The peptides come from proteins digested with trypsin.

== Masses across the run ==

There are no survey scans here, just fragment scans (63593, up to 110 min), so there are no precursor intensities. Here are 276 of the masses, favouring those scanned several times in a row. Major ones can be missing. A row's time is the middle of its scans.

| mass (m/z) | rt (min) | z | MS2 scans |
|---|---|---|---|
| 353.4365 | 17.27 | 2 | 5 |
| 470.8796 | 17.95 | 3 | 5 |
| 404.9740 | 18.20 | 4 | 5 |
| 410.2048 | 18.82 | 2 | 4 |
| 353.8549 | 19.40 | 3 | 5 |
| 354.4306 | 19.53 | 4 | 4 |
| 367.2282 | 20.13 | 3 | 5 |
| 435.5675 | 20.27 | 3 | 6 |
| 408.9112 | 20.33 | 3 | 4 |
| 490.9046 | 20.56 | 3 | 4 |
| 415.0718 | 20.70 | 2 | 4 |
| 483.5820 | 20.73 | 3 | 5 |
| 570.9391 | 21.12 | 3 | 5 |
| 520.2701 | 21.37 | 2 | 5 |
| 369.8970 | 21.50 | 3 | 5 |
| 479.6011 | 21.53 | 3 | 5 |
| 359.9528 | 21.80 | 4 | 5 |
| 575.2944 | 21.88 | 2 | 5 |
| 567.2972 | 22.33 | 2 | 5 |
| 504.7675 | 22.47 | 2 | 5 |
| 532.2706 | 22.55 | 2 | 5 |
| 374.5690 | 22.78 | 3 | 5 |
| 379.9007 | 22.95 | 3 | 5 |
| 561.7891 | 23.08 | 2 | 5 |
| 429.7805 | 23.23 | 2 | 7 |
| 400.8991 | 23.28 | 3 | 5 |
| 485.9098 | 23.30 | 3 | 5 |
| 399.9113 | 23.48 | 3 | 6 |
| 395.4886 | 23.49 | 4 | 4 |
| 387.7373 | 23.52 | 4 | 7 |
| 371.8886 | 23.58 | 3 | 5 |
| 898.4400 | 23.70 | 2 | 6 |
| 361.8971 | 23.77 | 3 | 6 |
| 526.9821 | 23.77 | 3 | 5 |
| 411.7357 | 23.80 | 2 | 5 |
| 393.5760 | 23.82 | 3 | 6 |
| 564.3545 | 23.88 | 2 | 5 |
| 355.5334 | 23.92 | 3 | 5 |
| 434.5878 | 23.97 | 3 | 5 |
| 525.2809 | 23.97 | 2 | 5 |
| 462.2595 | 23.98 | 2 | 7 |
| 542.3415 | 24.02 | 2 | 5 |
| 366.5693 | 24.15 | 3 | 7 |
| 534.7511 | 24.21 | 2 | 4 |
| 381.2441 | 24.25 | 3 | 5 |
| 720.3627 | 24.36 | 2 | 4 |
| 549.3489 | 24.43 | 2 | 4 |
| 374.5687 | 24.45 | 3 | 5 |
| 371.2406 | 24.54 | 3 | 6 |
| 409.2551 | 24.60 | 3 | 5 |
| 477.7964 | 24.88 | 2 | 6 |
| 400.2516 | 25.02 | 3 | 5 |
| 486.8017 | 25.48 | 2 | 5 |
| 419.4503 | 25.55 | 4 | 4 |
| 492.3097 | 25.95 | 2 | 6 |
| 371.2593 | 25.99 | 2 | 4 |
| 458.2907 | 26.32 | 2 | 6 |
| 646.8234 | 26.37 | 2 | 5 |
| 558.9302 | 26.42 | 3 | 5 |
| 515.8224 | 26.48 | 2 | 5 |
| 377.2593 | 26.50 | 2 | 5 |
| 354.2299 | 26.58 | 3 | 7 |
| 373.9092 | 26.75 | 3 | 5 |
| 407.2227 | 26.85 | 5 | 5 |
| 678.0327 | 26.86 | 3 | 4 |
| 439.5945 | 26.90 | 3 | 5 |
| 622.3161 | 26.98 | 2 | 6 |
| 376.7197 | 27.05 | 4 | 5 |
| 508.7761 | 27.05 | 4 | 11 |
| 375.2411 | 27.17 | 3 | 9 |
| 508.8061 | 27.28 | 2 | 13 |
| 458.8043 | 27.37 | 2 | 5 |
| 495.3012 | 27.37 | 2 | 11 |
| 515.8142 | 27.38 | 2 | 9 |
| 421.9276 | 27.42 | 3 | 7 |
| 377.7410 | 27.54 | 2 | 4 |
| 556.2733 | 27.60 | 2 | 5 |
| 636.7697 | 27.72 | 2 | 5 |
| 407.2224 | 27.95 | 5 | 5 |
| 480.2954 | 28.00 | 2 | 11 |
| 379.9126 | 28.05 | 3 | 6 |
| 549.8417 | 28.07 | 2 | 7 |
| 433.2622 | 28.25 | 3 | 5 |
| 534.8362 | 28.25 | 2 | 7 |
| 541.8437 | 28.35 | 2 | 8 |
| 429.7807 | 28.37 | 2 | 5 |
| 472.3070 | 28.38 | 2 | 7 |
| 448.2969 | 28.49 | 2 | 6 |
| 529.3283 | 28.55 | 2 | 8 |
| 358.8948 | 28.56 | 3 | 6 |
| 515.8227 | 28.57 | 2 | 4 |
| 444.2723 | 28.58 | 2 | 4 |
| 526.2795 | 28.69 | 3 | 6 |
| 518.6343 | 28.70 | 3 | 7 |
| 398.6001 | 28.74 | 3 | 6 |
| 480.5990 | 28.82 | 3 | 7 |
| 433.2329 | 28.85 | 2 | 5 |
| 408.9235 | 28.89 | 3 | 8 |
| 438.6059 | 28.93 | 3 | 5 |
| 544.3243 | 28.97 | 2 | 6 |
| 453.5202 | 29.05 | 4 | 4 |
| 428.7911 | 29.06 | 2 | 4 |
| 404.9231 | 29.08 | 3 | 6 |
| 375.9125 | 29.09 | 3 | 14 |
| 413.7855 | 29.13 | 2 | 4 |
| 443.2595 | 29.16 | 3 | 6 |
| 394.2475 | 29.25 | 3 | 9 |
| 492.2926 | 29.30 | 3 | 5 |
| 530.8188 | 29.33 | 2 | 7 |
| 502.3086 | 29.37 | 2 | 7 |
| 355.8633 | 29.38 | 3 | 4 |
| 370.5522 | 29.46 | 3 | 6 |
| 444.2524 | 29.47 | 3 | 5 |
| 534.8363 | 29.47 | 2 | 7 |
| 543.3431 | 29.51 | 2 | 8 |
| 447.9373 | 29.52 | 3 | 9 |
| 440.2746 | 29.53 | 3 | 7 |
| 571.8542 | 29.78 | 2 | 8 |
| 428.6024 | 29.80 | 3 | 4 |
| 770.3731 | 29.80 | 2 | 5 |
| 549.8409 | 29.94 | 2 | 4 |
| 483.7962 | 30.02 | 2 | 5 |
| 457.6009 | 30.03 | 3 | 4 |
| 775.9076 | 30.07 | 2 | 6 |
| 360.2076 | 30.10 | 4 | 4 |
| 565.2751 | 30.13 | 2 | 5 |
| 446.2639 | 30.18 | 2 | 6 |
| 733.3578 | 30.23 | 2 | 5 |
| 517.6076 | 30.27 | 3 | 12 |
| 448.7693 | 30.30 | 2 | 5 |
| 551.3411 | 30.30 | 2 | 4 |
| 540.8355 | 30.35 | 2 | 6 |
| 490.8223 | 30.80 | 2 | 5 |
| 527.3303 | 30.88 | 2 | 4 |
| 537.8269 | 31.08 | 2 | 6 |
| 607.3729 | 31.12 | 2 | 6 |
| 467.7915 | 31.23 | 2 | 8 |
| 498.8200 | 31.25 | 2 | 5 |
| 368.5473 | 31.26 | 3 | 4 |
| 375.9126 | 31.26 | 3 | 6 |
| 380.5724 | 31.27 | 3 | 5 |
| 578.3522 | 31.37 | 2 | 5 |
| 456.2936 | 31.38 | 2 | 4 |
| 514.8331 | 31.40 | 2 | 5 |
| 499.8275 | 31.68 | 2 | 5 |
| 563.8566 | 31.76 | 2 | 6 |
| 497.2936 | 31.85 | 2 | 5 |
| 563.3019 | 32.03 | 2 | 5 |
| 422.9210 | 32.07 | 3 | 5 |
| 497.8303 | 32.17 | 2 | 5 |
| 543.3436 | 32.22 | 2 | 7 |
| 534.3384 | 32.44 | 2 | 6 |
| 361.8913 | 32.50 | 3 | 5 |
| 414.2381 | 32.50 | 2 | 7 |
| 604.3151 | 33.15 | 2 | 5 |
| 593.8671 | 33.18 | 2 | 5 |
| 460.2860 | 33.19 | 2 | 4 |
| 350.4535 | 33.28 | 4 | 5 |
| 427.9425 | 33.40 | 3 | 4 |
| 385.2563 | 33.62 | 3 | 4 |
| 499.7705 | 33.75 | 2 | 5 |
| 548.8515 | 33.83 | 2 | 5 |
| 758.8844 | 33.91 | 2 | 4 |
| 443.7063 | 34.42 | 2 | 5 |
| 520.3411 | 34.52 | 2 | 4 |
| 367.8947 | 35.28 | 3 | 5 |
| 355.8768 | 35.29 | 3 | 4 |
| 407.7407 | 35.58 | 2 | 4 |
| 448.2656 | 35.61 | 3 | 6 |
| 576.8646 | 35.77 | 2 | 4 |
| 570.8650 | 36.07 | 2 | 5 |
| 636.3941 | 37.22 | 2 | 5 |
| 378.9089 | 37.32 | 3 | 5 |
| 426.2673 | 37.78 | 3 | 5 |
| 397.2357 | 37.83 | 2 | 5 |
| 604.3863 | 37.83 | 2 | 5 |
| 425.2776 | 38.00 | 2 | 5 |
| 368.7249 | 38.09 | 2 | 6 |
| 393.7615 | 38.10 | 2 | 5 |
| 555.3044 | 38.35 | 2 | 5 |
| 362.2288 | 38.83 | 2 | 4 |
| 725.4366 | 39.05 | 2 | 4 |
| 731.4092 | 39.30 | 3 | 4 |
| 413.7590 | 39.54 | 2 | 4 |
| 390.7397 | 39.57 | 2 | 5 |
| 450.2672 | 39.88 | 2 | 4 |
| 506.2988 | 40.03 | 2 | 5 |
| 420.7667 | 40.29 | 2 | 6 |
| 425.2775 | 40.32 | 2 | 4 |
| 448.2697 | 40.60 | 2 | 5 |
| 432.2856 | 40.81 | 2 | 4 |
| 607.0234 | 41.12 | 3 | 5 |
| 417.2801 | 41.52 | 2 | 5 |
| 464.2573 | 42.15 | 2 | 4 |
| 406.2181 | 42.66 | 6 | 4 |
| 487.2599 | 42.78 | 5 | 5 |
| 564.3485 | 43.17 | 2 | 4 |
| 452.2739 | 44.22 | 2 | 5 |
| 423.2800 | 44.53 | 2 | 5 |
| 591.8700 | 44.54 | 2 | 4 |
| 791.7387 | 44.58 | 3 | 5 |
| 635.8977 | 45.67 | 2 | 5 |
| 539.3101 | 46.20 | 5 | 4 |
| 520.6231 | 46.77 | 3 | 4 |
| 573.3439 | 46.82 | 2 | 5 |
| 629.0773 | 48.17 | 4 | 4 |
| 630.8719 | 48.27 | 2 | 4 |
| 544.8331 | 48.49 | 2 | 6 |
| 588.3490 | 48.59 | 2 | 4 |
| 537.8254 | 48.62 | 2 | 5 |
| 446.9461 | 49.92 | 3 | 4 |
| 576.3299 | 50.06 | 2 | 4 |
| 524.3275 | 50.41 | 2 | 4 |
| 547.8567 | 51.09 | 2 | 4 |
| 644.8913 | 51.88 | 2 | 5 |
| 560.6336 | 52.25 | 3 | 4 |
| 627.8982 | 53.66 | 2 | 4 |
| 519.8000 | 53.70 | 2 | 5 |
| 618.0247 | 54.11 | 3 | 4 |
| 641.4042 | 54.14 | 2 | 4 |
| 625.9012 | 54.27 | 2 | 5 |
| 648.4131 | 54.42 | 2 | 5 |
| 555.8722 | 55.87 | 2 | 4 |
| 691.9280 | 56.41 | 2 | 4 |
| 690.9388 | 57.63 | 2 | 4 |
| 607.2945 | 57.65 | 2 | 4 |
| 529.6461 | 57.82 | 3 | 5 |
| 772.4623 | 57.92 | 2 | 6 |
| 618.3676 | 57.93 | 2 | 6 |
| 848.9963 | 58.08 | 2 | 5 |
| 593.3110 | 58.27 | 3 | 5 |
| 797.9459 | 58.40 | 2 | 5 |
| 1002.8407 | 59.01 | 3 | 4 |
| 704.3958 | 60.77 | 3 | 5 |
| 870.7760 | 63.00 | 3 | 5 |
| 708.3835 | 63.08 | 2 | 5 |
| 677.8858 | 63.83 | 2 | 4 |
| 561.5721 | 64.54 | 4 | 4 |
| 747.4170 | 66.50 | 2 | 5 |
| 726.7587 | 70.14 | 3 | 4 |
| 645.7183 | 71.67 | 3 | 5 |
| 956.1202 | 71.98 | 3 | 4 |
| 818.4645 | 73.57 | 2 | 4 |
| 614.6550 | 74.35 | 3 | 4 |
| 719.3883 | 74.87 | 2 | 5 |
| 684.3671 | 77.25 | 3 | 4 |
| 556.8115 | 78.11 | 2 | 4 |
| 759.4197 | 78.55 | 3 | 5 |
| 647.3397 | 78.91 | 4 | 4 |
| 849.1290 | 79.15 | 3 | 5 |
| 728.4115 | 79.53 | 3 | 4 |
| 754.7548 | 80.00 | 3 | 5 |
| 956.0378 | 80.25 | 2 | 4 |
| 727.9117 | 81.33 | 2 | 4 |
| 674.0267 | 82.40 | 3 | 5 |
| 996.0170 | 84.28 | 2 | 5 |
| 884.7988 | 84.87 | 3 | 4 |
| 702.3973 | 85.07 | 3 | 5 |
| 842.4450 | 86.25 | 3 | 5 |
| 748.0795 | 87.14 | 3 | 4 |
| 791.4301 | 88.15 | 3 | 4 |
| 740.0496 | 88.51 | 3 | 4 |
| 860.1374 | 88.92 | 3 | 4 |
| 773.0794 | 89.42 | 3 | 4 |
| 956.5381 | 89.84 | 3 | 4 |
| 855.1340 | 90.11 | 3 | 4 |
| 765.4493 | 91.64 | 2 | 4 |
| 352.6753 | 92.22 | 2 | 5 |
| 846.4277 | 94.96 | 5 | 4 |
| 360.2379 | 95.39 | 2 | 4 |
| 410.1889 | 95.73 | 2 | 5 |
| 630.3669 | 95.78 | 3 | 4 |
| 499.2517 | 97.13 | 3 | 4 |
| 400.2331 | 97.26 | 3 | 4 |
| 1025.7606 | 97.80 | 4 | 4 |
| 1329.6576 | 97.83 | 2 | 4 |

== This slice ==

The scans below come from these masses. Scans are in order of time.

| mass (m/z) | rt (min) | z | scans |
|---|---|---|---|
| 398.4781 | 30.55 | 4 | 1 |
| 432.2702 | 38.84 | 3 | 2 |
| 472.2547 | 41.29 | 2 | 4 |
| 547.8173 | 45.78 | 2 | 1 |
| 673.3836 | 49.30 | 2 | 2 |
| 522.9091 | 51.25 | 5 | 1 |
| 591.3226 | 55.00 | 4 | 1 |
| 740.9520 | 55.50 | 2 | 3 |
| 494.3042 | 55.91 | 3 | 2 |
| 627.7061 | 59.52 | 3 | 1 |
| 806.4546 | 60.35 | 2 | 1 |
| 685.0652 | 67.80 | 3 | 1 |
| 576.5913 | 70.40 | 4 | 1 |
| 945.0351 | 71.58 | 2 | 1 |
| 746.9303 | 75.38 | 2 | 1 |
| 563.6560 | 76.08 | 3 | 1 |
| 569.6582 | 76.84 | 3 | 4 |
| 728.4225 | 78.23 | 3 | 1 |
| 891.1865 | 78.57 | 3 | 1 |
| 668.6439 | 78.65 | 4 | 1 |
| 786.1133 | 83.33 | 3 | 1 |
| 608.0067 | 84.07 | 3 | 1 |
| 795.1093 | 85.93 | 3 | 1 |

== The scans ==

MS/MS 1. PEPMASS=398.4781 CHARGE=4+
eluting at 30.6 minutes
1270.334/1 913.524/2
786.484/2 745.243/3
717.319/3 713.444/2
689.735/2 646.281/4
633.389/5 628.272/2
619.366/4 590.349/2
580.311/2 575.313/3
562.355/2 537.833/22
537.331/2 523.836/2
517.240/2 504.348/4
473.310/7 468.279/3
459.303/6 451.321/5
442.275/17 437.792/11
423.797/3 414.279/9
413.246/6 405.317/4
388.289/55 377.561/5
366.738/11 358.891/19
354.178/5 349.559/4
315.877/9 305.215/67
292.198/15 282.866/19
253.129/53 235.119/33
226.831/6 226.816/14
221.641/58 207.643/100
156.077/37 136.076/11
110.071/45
Peak annotations: 156.077 y1 +H, 253.129 y2 +P, 354.178 y3 +T, 517.240 y4 +Y, 646.281 y5 +E, 717.319 y6 +A, 575.313 y7++ +K[TMTpro], 442.275 b1 +[TMTpro]-H, 221.641 b1++, 437.792 b2++ +K[TMTpro], 292.198 b2+++, 473.310 b3++ +A, 315.877 b3+++, 537.833 b4++ +E, 358.891 b4+++, 619.366 b5++ +Y, 413.246 b5+++, 235.119 y2-H2O, 628.272 y5-H2O, 414.279 a1, 504.348 int K[TMTpro]A, 633.389 int K[TMTpro]AE, 110.071 H immonium, 136.076 Y immonium, 305.215 tag ion
Proposed sequence: [TMTpro]-HK[TMTpro]AEYTPH (prob. 99%)

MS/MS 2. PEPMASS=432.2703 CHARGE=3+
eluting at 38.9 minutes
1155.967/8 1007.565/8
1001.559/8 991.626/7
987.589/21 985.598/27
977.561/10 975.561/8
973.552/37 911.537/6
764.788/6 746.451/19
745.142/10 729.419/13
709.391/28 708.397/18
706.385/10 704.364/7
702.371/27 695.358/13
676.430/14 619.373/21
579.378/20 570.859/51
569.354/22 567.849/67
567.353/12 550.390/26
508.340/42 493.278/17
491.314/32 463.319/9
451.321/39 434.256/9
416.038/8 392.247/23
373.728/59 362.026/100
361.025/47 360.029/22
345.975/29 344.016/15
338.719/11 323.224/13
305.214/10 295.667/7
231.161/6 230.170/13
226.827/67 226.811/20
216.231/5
Peak annotations: 451.321 y1 +K[TMTpro], 508.340 y2 +G, 579.378 y3 +A, 676.430 y4 +P, 338.719 y4++, 392.247 b1 +[TMTpro]-S, 491.314 b2 +V, 619.373 b3 +Q, 463.319 a2, 305.214 tag ion
Proposed sequence: [TMTpro]-SVQPAGK[TMTpro] (prob. 99%)

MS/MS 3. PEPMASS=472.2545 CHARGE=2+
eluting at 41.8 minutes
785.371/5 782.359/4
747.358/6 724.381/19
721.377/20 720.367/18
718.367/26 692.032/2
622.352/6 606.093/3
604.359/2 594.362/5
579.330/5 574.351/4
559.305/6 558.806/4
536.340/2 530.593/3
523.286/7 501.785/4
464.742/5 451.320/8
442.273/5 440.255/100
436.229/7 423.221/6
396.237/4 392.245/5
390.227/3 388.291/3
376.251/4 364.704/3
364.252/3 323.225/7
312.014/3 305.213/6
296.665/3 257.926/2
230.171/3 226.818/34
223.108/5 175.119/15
Peak annotations: none
Proposed sequence: not identified

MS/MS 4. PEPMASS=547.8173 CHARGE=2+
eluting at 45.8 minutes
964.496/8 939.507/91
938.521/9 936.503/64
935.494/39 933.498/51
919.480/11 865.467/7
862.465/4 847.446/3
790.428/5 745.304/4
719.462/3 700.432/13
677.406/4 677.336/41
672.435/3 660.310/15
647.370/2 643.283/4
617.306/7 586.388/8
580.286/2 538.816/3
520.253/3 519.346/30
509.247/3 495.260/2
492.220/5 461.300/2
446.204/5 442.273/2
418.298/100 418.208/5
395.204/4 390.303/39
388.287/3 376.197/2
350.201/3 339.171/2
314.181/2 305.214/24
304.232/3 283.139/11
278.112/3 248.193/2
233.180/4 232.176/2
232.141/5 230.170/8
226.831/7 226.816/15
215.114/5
Peak annotations: 232.141 y2 +GR, 395.204 y3 +Y, 509.247 y4 +N, 580.286 y5 +A, 677.336 y6 +P, 339.171 y6++, 418.298 b1 +[TMTpro]-L, 586.388 b3 +PA, 700.432 b4 +N, 215.114 y2-NH3, 492.220 y4-NH3, 660.310 y6-NH3, 390.303 a1, 672.435 a4, 538.816 p-H2O++, 283.139 int PAN, 446.204 int PANY, 305.214 tag ion
Proposed sequence: [TMTpro]-LPANYGR (prob. 99%)

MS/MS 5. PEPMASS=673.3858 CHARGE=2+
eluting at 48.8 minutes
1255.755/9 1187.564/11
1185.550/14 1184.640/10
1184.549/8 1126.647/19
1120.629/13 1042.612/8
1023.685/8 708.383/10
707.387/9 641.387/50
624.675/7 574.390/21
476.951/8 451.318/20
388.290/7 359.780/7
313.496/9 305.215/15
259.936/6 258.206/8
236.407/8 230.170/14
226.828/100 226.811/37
Peak annotations: none
Proposed sequence: unassigned

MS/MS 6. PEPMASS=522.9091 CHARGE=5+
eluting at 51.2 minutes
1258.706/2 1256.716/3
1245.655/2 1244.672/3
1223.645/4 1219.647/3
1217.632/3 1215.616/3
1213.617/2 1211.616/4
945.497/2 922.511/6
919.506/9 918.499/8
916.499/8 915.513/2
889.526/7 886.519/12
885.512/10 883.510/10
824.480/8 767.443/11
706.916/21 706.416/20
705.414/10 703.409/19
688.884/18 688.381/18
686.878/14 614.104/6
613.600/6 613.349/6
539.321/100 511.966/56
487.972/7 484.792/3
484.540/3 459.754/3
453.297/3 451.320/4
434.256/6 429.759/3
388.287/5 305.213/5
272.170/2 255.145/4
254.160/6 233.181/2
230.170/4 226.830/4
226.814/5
Peak annotations: 451.320 y1 +K[TMTpro], 824.480 y4 +PEF, 539.321 y6++ +PR, 434.256 b1 +[TMTpro]-E, 767.443 b8++, 511.966 b8+++, 885.512 b10-NH3++, 254.160 int PR, 305.213 tag ion
Proposed sequence: [TMTpro]-ELEK[TMTpro]PGRDPRPEFK[TMTpro] (prob. 75%)

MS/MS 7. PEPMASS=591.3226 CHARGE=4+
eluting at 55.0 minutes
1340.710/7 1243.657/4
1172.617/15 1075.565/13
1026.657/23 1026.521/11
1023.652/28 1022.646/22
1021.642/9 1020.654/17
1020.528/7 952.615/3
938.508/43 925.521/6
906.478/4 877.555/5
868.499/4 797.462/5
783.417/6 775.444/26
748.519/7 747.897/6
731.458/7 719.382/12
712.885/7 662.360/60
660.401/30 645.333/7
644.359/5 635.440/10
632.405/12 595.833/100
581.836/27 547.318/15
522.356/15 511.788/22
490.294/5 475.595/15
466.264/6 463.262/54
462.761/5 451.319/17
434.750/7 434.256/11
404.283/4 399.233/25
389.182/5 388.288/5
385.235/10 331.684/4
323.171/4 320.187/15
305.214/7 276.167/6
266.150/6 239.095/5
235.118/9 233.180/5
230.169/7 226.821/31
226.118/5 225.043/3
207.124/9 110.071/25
Peak annotations: 662.360 y5, 331.684 y5++, 775.444 y6 +L, 938.508 y7 +Y, 1075.565 y8 +H, 1172.617 y9 +P, 1243.657 y10 +A, 1340.710 y11 +P, 719.382 y12++ +P, 747.897 y13++ +G, 783.417 y14++ +A, 490.294 b2 +[TMTpro]-GQ, 547.318 b3 +G, 660.401 b4 +L, 797.462 b5 +H, 399.233 b5++, 868.499 b6 +A, 434.750 b6++, 925.521 b7 +G, 463.262 b7++, 511.788 b8++ +P, 595.833 b10++ +PA, 644.359 b11++ +P, 712.885 b12++ +H, 475.595 b12+++, 645.333 y5-NH3, 323.171 y5-NH3++, 632.405 a4, 207.124 int PH-CO, 226.118 int PQ, 235.118 int PH, 266.150 int PPA, 389.182 int PQY, 110.071 H immonium, 305.214 tag ion
Proposed sequence: [TMTpro]-GQGLHAGPPAPHYLPQYVR (prob. 99%)

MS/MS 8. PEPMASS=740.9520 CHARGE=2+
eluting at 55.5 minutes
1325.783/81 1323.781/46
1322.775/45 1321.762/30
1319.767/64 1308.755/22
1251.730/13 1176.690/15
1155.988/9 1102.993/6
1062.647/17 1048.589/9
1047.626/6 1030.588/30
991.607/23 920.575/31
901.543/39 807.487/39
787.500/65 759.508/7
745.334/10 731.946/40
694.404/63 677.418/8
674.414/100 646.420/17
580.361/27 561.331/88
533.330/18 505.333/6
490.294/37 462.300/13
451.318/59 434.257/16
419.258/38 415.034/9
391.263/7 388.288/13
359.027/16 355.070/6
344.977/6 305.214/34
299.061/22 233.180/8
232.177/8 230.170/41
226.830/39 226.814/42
Peak annotations: 451.318 y1 +K[TMTpro], 580.361 y2 +E, 694.404 y3 +N, 807.487 y4 +L, 920.575 y5 +L, 991.607 y6 +A, 1062.647 y7 +A, 419.258 b1 +[TMTpro]-N, 490.294 b2 +A, 561.331 b3 +A, 674.414 b4 +L, 787.500 b5 +L, 901.543 b6 +N, 1030.588 b7 +E, 391.263 a1, 462.300 a2, 533.330 a3, 646.420 a4, 759.508 a5, 731.946 p-H2O++, 305.214 tag ion
Proposed sequence: [TMTpro]-NAALLNEK[TMTpro] (prob. 99%)

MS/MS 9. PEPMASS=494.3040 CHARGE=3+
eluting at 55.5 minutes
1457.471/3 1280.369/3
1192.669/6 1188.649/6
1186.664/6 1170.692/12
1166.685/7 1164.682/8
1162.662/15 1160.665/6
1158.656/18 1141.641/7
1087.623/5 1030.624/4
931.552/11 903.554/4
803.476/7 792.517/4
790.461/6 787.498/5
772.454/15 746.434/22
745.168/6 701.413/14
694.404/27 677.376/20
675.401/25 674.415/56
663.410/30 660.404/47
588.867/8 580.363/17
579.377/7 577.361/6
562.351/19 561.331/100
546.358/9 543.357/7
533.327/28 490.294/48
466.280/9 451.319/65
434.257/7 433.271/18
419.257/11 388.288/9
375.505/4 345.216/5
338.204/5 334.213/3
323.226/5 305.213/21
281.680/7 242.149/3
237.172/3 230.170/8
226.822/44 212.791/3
Same neutral mass as scan 8, at another charge and at about the same time. The peaks in common include that scan's b1, b2, b3, b4, b5, y1, y2 and y3.
Peak annotations: 451.319 y1 +K[TMTpro], 580.363 y2 +E, 694.404 y3 +N, 419.257 b1 +[TMTpro]-N, 490.294 b2 +A, 561.331 b3 +A, 674.415 b4 +L, 787.498 b5 +L, 562.351 y2-H2O, 281.680 y2-H2O++, 677.376 y3-NH3, 790.461 y4-NH3, 903.554 y5-NH3, 305.213 tag ion
Proposed sequence: [TMTpro]-NAALLNEK[TMTpro] (prob. 99%)

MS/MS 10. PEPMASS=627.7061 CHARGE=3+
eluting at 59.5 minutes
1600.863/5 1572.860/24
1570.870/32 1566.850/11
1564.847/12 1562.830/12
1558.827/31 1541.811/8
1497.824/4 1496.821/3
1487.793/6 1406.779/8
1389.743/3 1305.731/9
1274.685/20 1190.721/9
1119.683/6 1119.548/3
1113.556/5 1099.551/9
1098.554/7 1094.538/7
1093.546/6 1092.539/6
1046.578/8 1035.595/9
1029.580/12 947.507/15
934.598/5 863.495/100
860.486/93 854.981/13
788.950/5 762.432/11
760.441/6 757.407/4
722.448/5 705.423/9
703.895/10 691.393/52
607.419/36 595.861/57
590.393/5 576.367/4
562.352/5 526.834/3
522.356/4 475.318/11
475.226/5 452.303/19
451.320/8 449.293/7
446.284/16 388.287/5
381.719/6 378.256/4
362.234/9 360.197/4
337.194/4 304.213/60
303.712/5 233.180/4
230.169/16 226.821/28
Peak annotations: 607.419 y2 +K[TMTpro]R, 304.213 y2++, 722.448 y3 +D, 934.598 y5 +VL, 1119.683 y7 +GQ, 1190.721 y8 +A, 595.861 y8++, 1305.731 y9 +D, 1406.779 y10 +T, 703.895 y10++, 760.441 y11++ +L, 362.234 b1 +[TMTpro]-G, 475.318 b2 +L, 576.367 b3 +T, 691.393 b4 +D, 762.432 b5 +A, 947.507 b7 +GQ, 1046.578 b8 +V, 1274.685 b10 +LD, 590.393 y2-NH3, 705.423 y3-NH3
Proposed sequence: [TMTpro]-GLTDAGQVLDK[TMTpro]R (prob. 99%)

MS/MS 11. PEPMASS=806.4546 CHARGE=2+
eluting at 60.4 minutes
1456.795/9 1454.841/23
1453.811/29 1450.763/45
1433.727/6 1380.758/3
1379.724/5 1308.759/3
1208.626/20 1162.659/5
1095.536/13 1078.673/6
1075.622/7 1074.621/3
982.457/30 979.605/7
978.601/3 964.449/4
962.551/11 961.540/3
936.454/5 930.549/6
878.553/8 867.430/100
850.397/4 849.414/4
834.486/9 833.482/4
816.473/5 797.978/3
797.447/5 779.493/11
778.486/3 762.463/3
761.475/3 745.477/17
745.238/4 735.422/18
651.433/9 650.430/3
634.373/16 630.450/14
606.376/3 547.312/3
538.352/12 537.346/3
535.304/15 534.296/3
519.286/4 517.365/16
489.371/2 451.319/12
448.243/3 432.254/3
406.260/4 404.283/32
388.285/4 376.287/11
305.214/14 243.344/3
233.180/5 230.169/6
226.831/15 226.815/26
Peak annotations: 432.254 y4, 519.286 y5 +S, 867.430 y8 +GQY, 982.457 y9 +N[Deamidated], 1095.536 y10 +L, 1208.626 y11 +I, 404.283 b1 +[TMTpro]-V, 517.365 b2 +I, 630.450 b3 +L, 745.477 b4 +N[Deamidated], 930.549 b6 +GQ, 849.414 y8-H2O, 850.397 y8-NH3, 964.449 y9-H2O, 1075.622 b7-H2O, 376.287 a1, 489.371 a2, 797.447 p-H2O++, 305.214 tag ion
Proposed sequence: [TMTpro]-VILN[Deamidated]GQYSGTVR (prob. 99%)

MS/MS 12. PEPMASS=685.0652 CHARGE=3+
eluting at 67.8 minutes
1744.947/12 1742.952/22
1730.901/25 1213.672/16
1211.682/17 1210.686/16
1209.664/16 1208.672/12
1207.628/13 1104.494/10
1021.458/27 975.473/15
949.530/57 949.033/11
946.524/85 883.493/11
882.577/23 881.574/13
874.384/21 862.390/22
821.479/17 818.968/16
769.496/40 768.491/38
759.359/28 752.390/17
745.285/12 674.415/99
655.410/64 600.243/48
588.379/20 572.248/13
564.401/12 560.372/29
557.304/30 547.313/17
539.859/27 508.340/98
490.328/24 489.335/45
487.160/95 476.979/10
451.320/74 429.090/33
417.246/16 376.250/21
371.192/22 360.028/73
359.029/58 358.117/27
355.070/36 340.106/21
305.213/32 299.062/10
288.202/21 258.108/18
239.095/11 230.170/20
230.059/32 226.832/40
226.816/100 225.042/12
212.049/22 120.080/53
Peak annotations: 288.202 y2 +IR, 417.246 y3 +E, 862.390 y8, 975.473 y9 +L, 490.328 b3++ +[TMTpro]-LK[TMTpro]E, 539.859 b4++ +V, 818.968 b10++, 883.493 b11++ +E, 305.213 tag ion
Proposed sequence: [TMTpro]-LK[TMTpro]EVLGSEGDEIR (prob. 90%)

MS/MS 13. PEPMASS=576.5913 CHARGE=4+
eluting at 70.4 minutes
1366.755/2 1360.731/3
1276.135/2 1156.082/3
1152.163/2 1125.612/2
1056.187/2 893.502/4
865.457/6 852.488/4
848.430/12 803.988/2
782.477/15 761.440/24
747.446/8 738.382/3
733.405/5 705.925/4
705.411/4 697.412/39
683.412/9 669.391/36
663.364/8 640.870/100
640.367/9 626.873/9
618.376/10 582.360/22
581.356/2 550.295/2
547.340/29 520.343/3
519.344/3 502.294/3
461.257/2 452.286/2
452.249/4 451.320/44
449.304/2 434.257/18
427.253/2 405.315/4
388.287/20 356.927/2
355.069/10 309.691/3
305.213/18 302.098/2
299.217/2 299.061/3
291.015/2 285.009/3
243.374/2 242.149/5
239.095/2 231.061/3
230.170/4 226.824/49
Peak annotations: 451.320 y1 +K[TMTpro], 582.360 y2 +M, 669.391 y3 +S, 782.477 y4 +L, 434.257 b1 +[TMTpro]-E, 547.340 b2 +I, 618.376 b3 +A, 733.405 b4 +D, 848.430 b5 +D, 640.870 b6++ +K[TMTpro], 697.412 b7++ +L, 761.440 b8++ +Q, 893.502 y5-NH3, 852.488 b10-H2O++, 519.344 a2, 705.411 a4, 231.061 int DD, 242.149 int LQ, 302.098 int ADD, 663.364 int DDK[TMTpro], 305.213 tag ion
Proposed sequence: [TMTpro]-EIADDK[TMTpro]LQLSMK[TMTpro] (prob. 99%)

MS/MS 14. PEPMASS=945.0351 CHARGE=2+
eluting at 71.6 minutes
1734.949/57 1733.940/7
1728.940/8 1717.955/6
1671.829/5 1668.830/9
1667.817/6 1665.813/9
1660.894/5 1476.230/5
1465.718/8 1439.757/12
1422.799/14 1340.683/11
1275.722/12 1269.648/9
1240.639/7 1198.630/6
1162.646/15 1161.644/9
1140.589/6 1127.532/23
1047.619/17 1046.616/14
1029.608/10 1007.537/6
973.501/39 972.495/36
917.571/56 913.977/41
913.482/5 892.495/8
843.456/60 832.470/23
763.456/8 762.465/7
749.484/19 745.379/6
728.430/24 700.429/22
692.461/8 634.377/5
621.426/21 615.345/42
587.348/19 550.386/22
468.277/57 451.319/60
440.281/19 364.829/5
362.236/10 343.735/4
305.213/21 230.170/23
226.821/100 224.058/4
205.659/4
Peak annotations: 451.319 y1 +K[TMTpro], 550.386 y2 +V, 621.426 y3 +A, 692.461 y4 +A, 749.484 y5 +G, 917.571 y7 +PA, 1046.616 y8 +E, 1161.644 y9 +D, 468.277 b1 +[TMTpro]-Y, 615.345 b2 +F, 728.430 b3 +I, 843.456 b4 +D, 972.495 b5 +E, 1140.589 b7 +PA, 440.281 a1, 587.348 a2, 700.429 a3, 305.213 tag ion, 973.501 b5 isotope, 1047.619 y8 isotope
Proposed sequence: [TMTpro]-YFIDEPAGAAVK[TMTpro] (prob. 99%)

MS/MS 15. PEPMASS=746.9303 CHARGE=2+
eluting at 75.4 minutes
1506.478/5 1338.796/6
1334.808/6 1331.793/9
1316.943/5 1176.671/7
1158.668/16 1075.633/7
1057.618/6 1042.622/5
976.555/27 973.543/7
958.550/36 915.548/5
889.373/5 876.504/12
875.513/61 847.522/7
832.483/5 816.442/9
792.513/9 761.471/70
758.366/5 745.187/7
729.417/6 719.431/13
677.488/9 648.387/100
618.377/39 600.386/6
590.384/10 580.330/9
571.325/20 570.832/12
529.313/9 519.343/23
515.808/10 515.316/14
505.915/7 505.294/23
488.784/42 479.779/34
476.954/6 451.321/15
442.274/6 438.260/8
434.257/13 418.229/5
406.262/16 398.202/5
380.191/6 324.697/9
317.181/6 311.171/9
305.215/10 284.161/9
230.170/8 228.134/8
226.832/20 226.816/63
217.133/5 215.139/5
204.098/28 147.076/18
Peak annotations: 147.076 y1 +Q, 204.098 y2 +G, 317.181 y3 +L, 418.229 y4 +T, 406.262 b1 +[TMTpro]-T, 519.343 b2 +I, 648.387 b3 +E, 761.471 b4 +L, 875.513 b5 +N, 976.555 b6 +T, 1075.633 b7 +V, 1176.671 b8 +T, 958.550 b6-H2O, 1057.618 b7-H2O, 1158.668 b8-H2O, 847.522 a5, 215.139 int TL, 228.134 int LN, 305.215 tag ion
Proposed sequence: [TMTpro]-TIELNTVTLGQ (prob. 99%)

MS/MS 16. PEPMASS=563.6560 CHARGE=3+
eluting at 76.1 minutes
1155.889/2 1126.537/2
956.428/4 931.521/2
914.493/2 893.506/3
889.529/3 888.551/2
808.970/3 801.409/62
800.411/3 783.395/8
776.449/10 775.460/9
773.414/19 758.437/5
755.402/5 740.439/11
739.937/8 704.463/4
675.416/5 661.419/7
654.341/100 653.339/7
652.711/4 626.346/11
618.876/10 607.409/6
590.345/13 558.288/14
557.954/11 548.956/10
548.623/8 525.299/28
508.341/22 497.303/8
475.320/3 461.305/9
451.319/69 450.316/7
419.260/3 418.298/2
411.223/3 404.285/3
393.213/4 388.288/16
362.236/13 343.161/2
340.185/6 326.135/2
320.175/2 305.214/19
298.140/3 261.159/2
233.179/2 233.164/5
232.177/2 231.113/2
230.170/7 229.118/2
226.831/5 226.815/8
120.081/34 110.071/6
Peak annotations: 451.319 y1 +K[TMTpro], 661.419 y3 +D[Dehydrated]I, 775.460 y4 +N, 888.551 y5 +I, 362.236 b1 +[TMTpro]-G, 525.299 b2 +Y, 654.341 b3 +E, 801.409 b4 +F, 914.493 b5 +I, 758.437 y4-NH3, 783.395 b4-H2O, 497.303 a2, 626.346 a3, 773.414 a4, 233.164 int FI-CO, 261.159 int FI, 120.081 F immonium, 305.214 tag ion
Proposed sequence: [TMTpro]-GYEFIND[Dehydrated]IK[TMTpro] (prob. 85%)

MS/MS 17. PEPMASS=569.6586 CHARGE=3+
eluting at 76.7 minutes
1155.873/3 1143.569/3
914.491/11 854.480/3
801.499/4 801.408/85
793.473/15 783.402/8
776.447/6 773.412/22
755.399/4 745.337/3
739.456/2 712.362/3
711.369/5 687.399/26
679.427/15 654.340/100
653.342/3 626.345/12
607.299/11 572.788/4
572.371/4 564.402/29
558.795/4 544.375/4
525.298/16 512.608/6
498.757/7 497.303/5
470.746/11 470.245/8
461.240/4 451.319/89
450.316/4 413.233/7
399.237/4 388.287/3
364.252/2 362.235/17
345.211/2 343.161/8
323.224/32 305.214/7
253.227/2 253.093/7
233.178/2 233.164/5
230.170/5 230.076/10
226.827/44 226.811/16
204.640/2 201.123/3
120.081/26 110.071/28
Relative to scan 16, the neutral mass is about 18.01 Da heavier. Recurring here: that scan's b1, b2, b3, b4, b5 and y1. Shifted by that mass: scan 16's y3 to 679.427, y4 to 793.473.
Peak annotations: 451.319 y1 +K[TMTpro], 564.402 y2 +I, 679.427 y3 +D, 793.473 y4 +N, 362.235 b1 +[TMTpro]-G, 525.298 b2 +Y, 654.340 b3 +E, 801.408 b4 +F, 914.491 b5 +I, 1143.569 b7 +ND, 776.447 y4-NH3, 783.402 b4-H2O, 497.303 a2, 626.345 a3, 773.412 a4, 230.076 int ND, 343.161 int IND, 120.081 F immonium, 305.214 tag ion
Proposed sequence: [TMTpro]-GYEFINDIK[TMTpro] (prob. 99%)

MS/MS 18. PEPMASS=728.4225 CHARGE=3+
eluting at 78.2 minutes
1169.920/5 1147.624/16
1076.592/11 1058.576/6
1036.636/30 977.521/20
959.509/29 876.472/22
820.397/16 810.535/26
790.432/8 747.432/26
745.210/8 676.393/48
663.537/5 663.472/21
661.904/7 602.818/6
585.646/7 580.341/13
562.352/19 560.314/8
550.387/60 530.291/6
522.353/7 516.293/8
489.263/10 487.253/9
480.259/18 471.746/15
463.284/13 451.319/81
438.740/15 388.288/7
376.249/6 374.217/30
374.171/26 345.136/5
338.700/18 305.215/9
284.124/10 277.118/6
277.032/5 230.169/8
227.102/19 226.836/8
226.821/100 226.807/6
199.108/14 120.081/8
Peak annotations: 451.319 y1 +K[TMTpro], 550.387 y2 +V, 663.472 y3 +I, 810.535 y4 +F, 1036.636 y6 +PE, 376.249 b1 +[TMTpro]-A, 463.284 b2 +S, 562.352 b3 +V, 676.393 b4 +N, 747.432 b5 +A, 876.472 b6 +E, 977.521 b7 +T, 1076.592 b8 +V, 1147.624 b9 +A, 959.509 b7-H2O, 1058.576 b8-H2O, 199.108 int PE-CO, 227.102 int PE, 277.118 int EF, 374.171 int PEF, 487.253 int PEFI, 120.081 F immonium, 305.215 tag ion
Proposed sequence: [TMTpro]-ASVNAETVAPEFIVK[TMTpro] (prob. 99%)

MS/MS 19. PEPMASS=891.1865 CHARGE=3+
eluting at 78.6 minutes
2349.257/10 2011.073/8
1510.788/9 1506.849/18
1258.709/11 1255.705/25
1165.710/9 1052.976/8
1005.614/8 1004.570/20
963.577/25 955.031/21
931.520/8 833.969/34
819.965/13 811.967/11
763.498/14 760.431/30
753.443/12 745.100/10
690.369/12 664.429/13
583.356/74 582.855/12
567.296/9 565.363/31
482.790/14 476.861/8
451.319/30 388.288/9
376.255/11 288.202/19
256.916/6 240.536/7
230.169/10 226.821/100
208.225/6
Peak annotations: 451.319 y1 +K[TMTpro], 565.363 y2 +N, 664.429 y3 +V, 763.498 y4 +V, 1005.614 y6 +IE, 1506.849 y10, 376.255 b1 +[TMTpro]-A, 1165.710 b5, 583.356 b5++, 760.431 b8++ +PEQ, 833.969 b9++ +F, 955.031 b11++ +IE, 1004.570 b12++ +V
Proposed sequence: [TMTpro]-AIEK[TMTpro]DPEQFIEVVNK[TMTpro] (prob. 99%)

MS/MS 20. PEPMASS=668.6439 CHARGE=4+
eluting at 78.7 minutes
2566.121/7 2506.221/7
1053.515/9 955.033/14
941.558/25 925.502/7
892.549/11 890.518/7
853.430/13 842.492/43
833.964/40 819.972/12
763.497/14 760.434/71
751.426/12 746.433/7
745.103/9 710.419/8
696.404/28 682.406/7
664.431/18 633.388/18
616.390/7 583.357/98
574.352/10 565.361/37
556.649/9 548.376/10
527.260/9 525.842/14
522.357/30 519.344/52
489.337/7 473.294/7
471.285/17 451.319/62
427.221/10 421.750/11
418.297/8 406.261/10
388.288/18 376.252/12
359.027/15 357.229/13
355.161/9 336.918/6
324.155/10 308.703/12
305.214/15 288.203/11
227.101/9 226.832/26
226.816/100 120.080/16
Same neutral mass as scan 19, at another charge and at about the same time. Recurring here: that scan's b5++, b8++, b9++, b11++, y1, y2, y3 and y4.
Peak annotations: 451.319 y1 +K[TMTpro], 565.361 y2 +N, 664.431 y3 +V, 763.497 y4 +V, 892.549 y5 +E, 376.252 b1 +[TMTpro]-A, 489.337 b2 +I, 525.842 b4++ +EK[TMTpro], 583.357 b5++ +D, 696.404 b7++ +PE, 760.434 b8++ +Q, 833.964 b9++ +F, 890.518 b10++ +I, 955.033 b11++ +E, 574.352 b5-H2O++, 751.426 b8-H2O++, 227.101 int PE, 355.161 int PEQ, 120.080 F immonium, 305.214 tag ion
Proposed sequence: [TMTpro]-AIEK[TMTpro]DPEQFIEVVNK[TMTpro] (prob. 99%)

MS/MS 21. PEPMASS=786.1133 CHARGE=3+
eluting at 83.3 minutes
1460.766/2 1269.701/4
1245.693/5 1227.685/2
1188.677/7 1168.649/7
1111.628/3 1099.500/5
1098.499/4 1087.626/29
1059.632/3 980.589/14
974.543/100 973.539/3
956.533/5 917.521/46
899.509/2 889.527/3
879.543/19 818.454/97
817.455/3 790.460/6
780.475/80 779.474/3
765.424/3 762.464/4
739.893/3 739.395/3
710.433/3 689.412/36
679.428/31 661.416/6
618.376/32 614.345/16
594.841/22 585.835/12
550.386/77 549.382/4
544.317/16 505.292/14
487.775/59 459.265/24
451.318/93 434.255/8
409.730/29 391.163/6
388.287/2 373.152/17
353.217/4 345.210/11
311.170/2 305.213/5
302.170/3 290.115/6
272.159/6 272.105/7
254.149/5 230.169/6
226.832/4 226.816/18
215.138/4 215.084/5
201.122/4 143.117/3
Peak annotations: 451.318 y1 +K[TMTpro], 550.386 y2 +V, 679.428 y3 +E, 780.475 y4 +T, 879.543 y5 +V, 980.589 y6 +T, 1111.628 y7 +M, 1168.649 y8 +G, 1269.701 y9 +T, 434.255 b1 +[TMTpro]-E, 505.292 b2 +A, 618.376 b3 +L, 689.412 b4 +A, 818.454 b5 +E, 917.521 b6 +V, 974.543 b7 +G, 1087.626 b8 +I, 1188.677 b9 +T, 1245.693 b10 +G, 661.416 y3-H2O, 762.464 y4-H2O, 899.509 b6-H2O, 956.533 b7-H2O, 1227.685 b10-H2O, 790.460 a5, 889.527 a6, 1059.632 a8, 201.122 int TV, 215.138 int IT, 254.149 int GIT-H2O, 272.105 int TGM-H2O, 272.159 int GIT, 290.115 int TGM, 302.170 int TVT, 391.163 int TGMT, 305.213 tag ion
Proposed sequence: [TMTpro]-EALAEVGITGMTVTEVK[TMTpro] (prob. 99%)

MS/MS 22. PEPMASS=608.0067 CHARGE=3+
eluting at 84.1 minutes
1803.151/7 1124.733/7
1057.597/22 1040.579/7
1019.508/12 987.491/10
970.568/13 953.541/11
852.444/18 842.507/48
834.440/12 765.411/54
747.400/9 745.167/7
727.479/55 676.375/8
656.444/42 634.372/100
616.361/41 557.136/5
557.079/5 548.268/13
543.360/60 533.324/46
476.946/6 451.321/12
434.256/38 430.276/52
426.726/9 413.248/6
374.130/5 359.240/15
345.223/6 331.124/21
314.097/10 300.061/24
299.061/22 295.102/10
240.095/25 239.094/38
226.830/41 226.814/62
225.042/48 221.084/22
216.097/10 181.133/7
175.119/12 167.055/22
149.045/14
Peak annotations: 175.119 y1 +R, 359.240 y3 +AL, 430.276 y4 +A, 543.360 y5 +L, 656.444 y6 +L, 727.479 y7 +A, 842.507 y8 +D, 970.568 y9 +Q, 1057.597 y10 +S, 434.256 b1 +[TMTpro]-E, 533.324 b2 +V, 634.372 b3 +T, 765.411 b4 +M, 852.444 b5 +S, 413.248 y4-NH3, 953.541 y9-NH3, 1040.579 y10-NH3, 616.361 b3-H2O, 747.400 b4-H2O, 834.440 b5-H2O, 216.097 int SQ, 331.124 int SQD
Proposed sequence: [TMTpro]-EVTMSQDALLAALR (prob. 99%)

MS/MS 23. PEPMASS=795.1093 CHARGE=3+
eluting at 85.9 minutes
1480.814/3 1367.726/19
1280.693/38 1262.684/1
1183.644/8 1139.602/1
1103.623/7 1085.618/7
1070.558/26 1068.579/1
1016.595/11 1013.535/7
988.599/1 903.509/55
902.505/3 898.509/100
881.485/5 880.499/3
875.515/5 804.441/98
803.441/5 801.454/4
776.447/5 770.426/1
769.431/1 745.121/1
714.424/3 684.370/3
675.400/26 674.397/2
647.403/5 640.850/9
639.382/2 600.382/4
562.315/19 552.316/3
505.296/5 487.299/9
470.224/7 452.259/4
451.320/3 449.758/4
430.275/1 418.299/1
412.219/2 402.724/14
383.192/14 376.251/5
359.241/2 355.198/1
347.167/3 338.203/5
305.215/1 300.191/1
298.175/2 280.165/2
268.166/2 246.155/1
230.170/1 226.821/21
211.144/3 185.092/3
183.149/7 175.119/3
Peak annotations: 175.119 y1 +R, 246.155 y2 +A, 359.241 y3 +L, 430.275 y4 +A, 487.299 y5 +G, 600.382 y6 +L, 714.424 y7 +N, 801.454 y8 +S, 898.509 y9 +P, 449.758 y9++, 1013.535 y10 +D, 1070.558 y11 +G, 1183.644 y12 +L, 1280.693 y13 +P, 640.850 y13++, 1367.726 y14 +S, 684.370 y14++, 1480.814 y15 +I, 376.251 b1 +[TMTpro]-A, 505.296 b2 +E, 562.315 b3 +G, 675.400 b4 +L, 804.441 b5 +E, 903.509 b6 +V, 1016.595 b7 +I, 1103.623 b8 +S, 880.499 y9-H2O, 881.485 y9-NH3, 1262.684 y13-H2O, 902.505 y18-H2O++, 1085.618 b8-H2O, 647.403 a4, 776.447 a5, 875.515 a6, 988.599 a7, 183.149 int PL-CO, 185.092 int SP, 211.144 int PL, 268.166 int PLG, 280.165 int ISP-H2O, 298.175 int ISP, 300.191 int VIS, 355.198 int SPLG, 383.192 int PLGD, 412.219 int PSNL, 305.215 tag ion
Proposed sequence: [TMTpro]-AEGLEVISPLGDPSNLGALAR (prob. 99%)

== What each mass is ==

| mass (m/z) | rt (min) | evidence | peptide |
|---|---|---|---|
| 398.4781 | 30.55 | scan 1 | [TMTpro]-HK[TMTpro]AEYTPH |
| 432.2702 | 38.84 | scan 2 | [TMTpro]-SVQPAGK[TMTpro] |
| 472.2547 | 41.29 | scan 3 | not assigned |
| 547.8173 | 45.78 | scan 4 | [TMTpro]-LPANYGR |
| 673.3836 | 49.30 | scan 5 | not assigned |
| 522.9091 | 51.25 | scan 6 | [TMTpro]-ELEK[TMTpro]PGRDPRPEFK[TMTpro] (uncertain) |
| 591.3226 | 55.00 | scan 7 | [TMTpro]-GQGLHAGPPAPHYLPQYVR |
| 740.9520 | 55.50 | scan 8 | [TMTpro]-NAALLNEK[TMTpro] |
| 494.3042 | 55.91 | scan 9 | [TMTpro]-NAALLNEK[TMTpro] |
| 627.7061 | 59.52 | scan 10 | [TMTpro]-GLTDAGQVLDK[TMTpro]R |
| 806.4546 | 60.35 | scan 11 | [TMTpro]-VILN[Deamidated]GQYSGTVR |
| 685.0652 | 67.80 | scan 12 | [TMTpro]-LK[TMTpro]EVLGSEGDEIR |
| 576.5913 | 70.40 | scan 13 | [TMTpro]-EIADDK[TMTpro]LQLSMK[TMTpro] |
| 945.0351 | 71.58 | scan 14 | [TMTpro]-YFIDEPAGAAVK[TMTpro] |
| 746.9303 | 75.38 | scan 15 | [TMTpro]-TIELNTVTLGQ |
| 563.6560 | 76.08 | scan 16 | [TMTpro]-GYEFIND[Dehydrated]IK[TMTpro] |
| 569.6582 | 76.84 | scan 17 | [TMTpro]-GYEFINDIK[TMTpro] |
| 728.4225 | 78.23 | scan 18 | [TMTpro]-ASVNAETVAPEFIVK[TMTpro] |
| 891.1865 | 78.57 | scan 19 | [TMTpro]-AIEK[TMTpro]DPEQFIEVVNK[TMTpro] |
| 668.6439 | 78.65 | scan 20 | [TMTpro]-AIEK[TMTpro]DPEQFIEVVNK[TMTpro] |
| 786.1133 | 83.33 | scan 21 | [TMTpro]-EALAEVGITGMTVTEVK[TMTpro] |
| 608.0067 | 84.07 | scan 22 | [TMTpro]-EVTMSQDALLAALR |
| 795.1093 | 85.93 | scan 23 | [TMTpro]-AEGLEVISPLGDPSNLGALAR |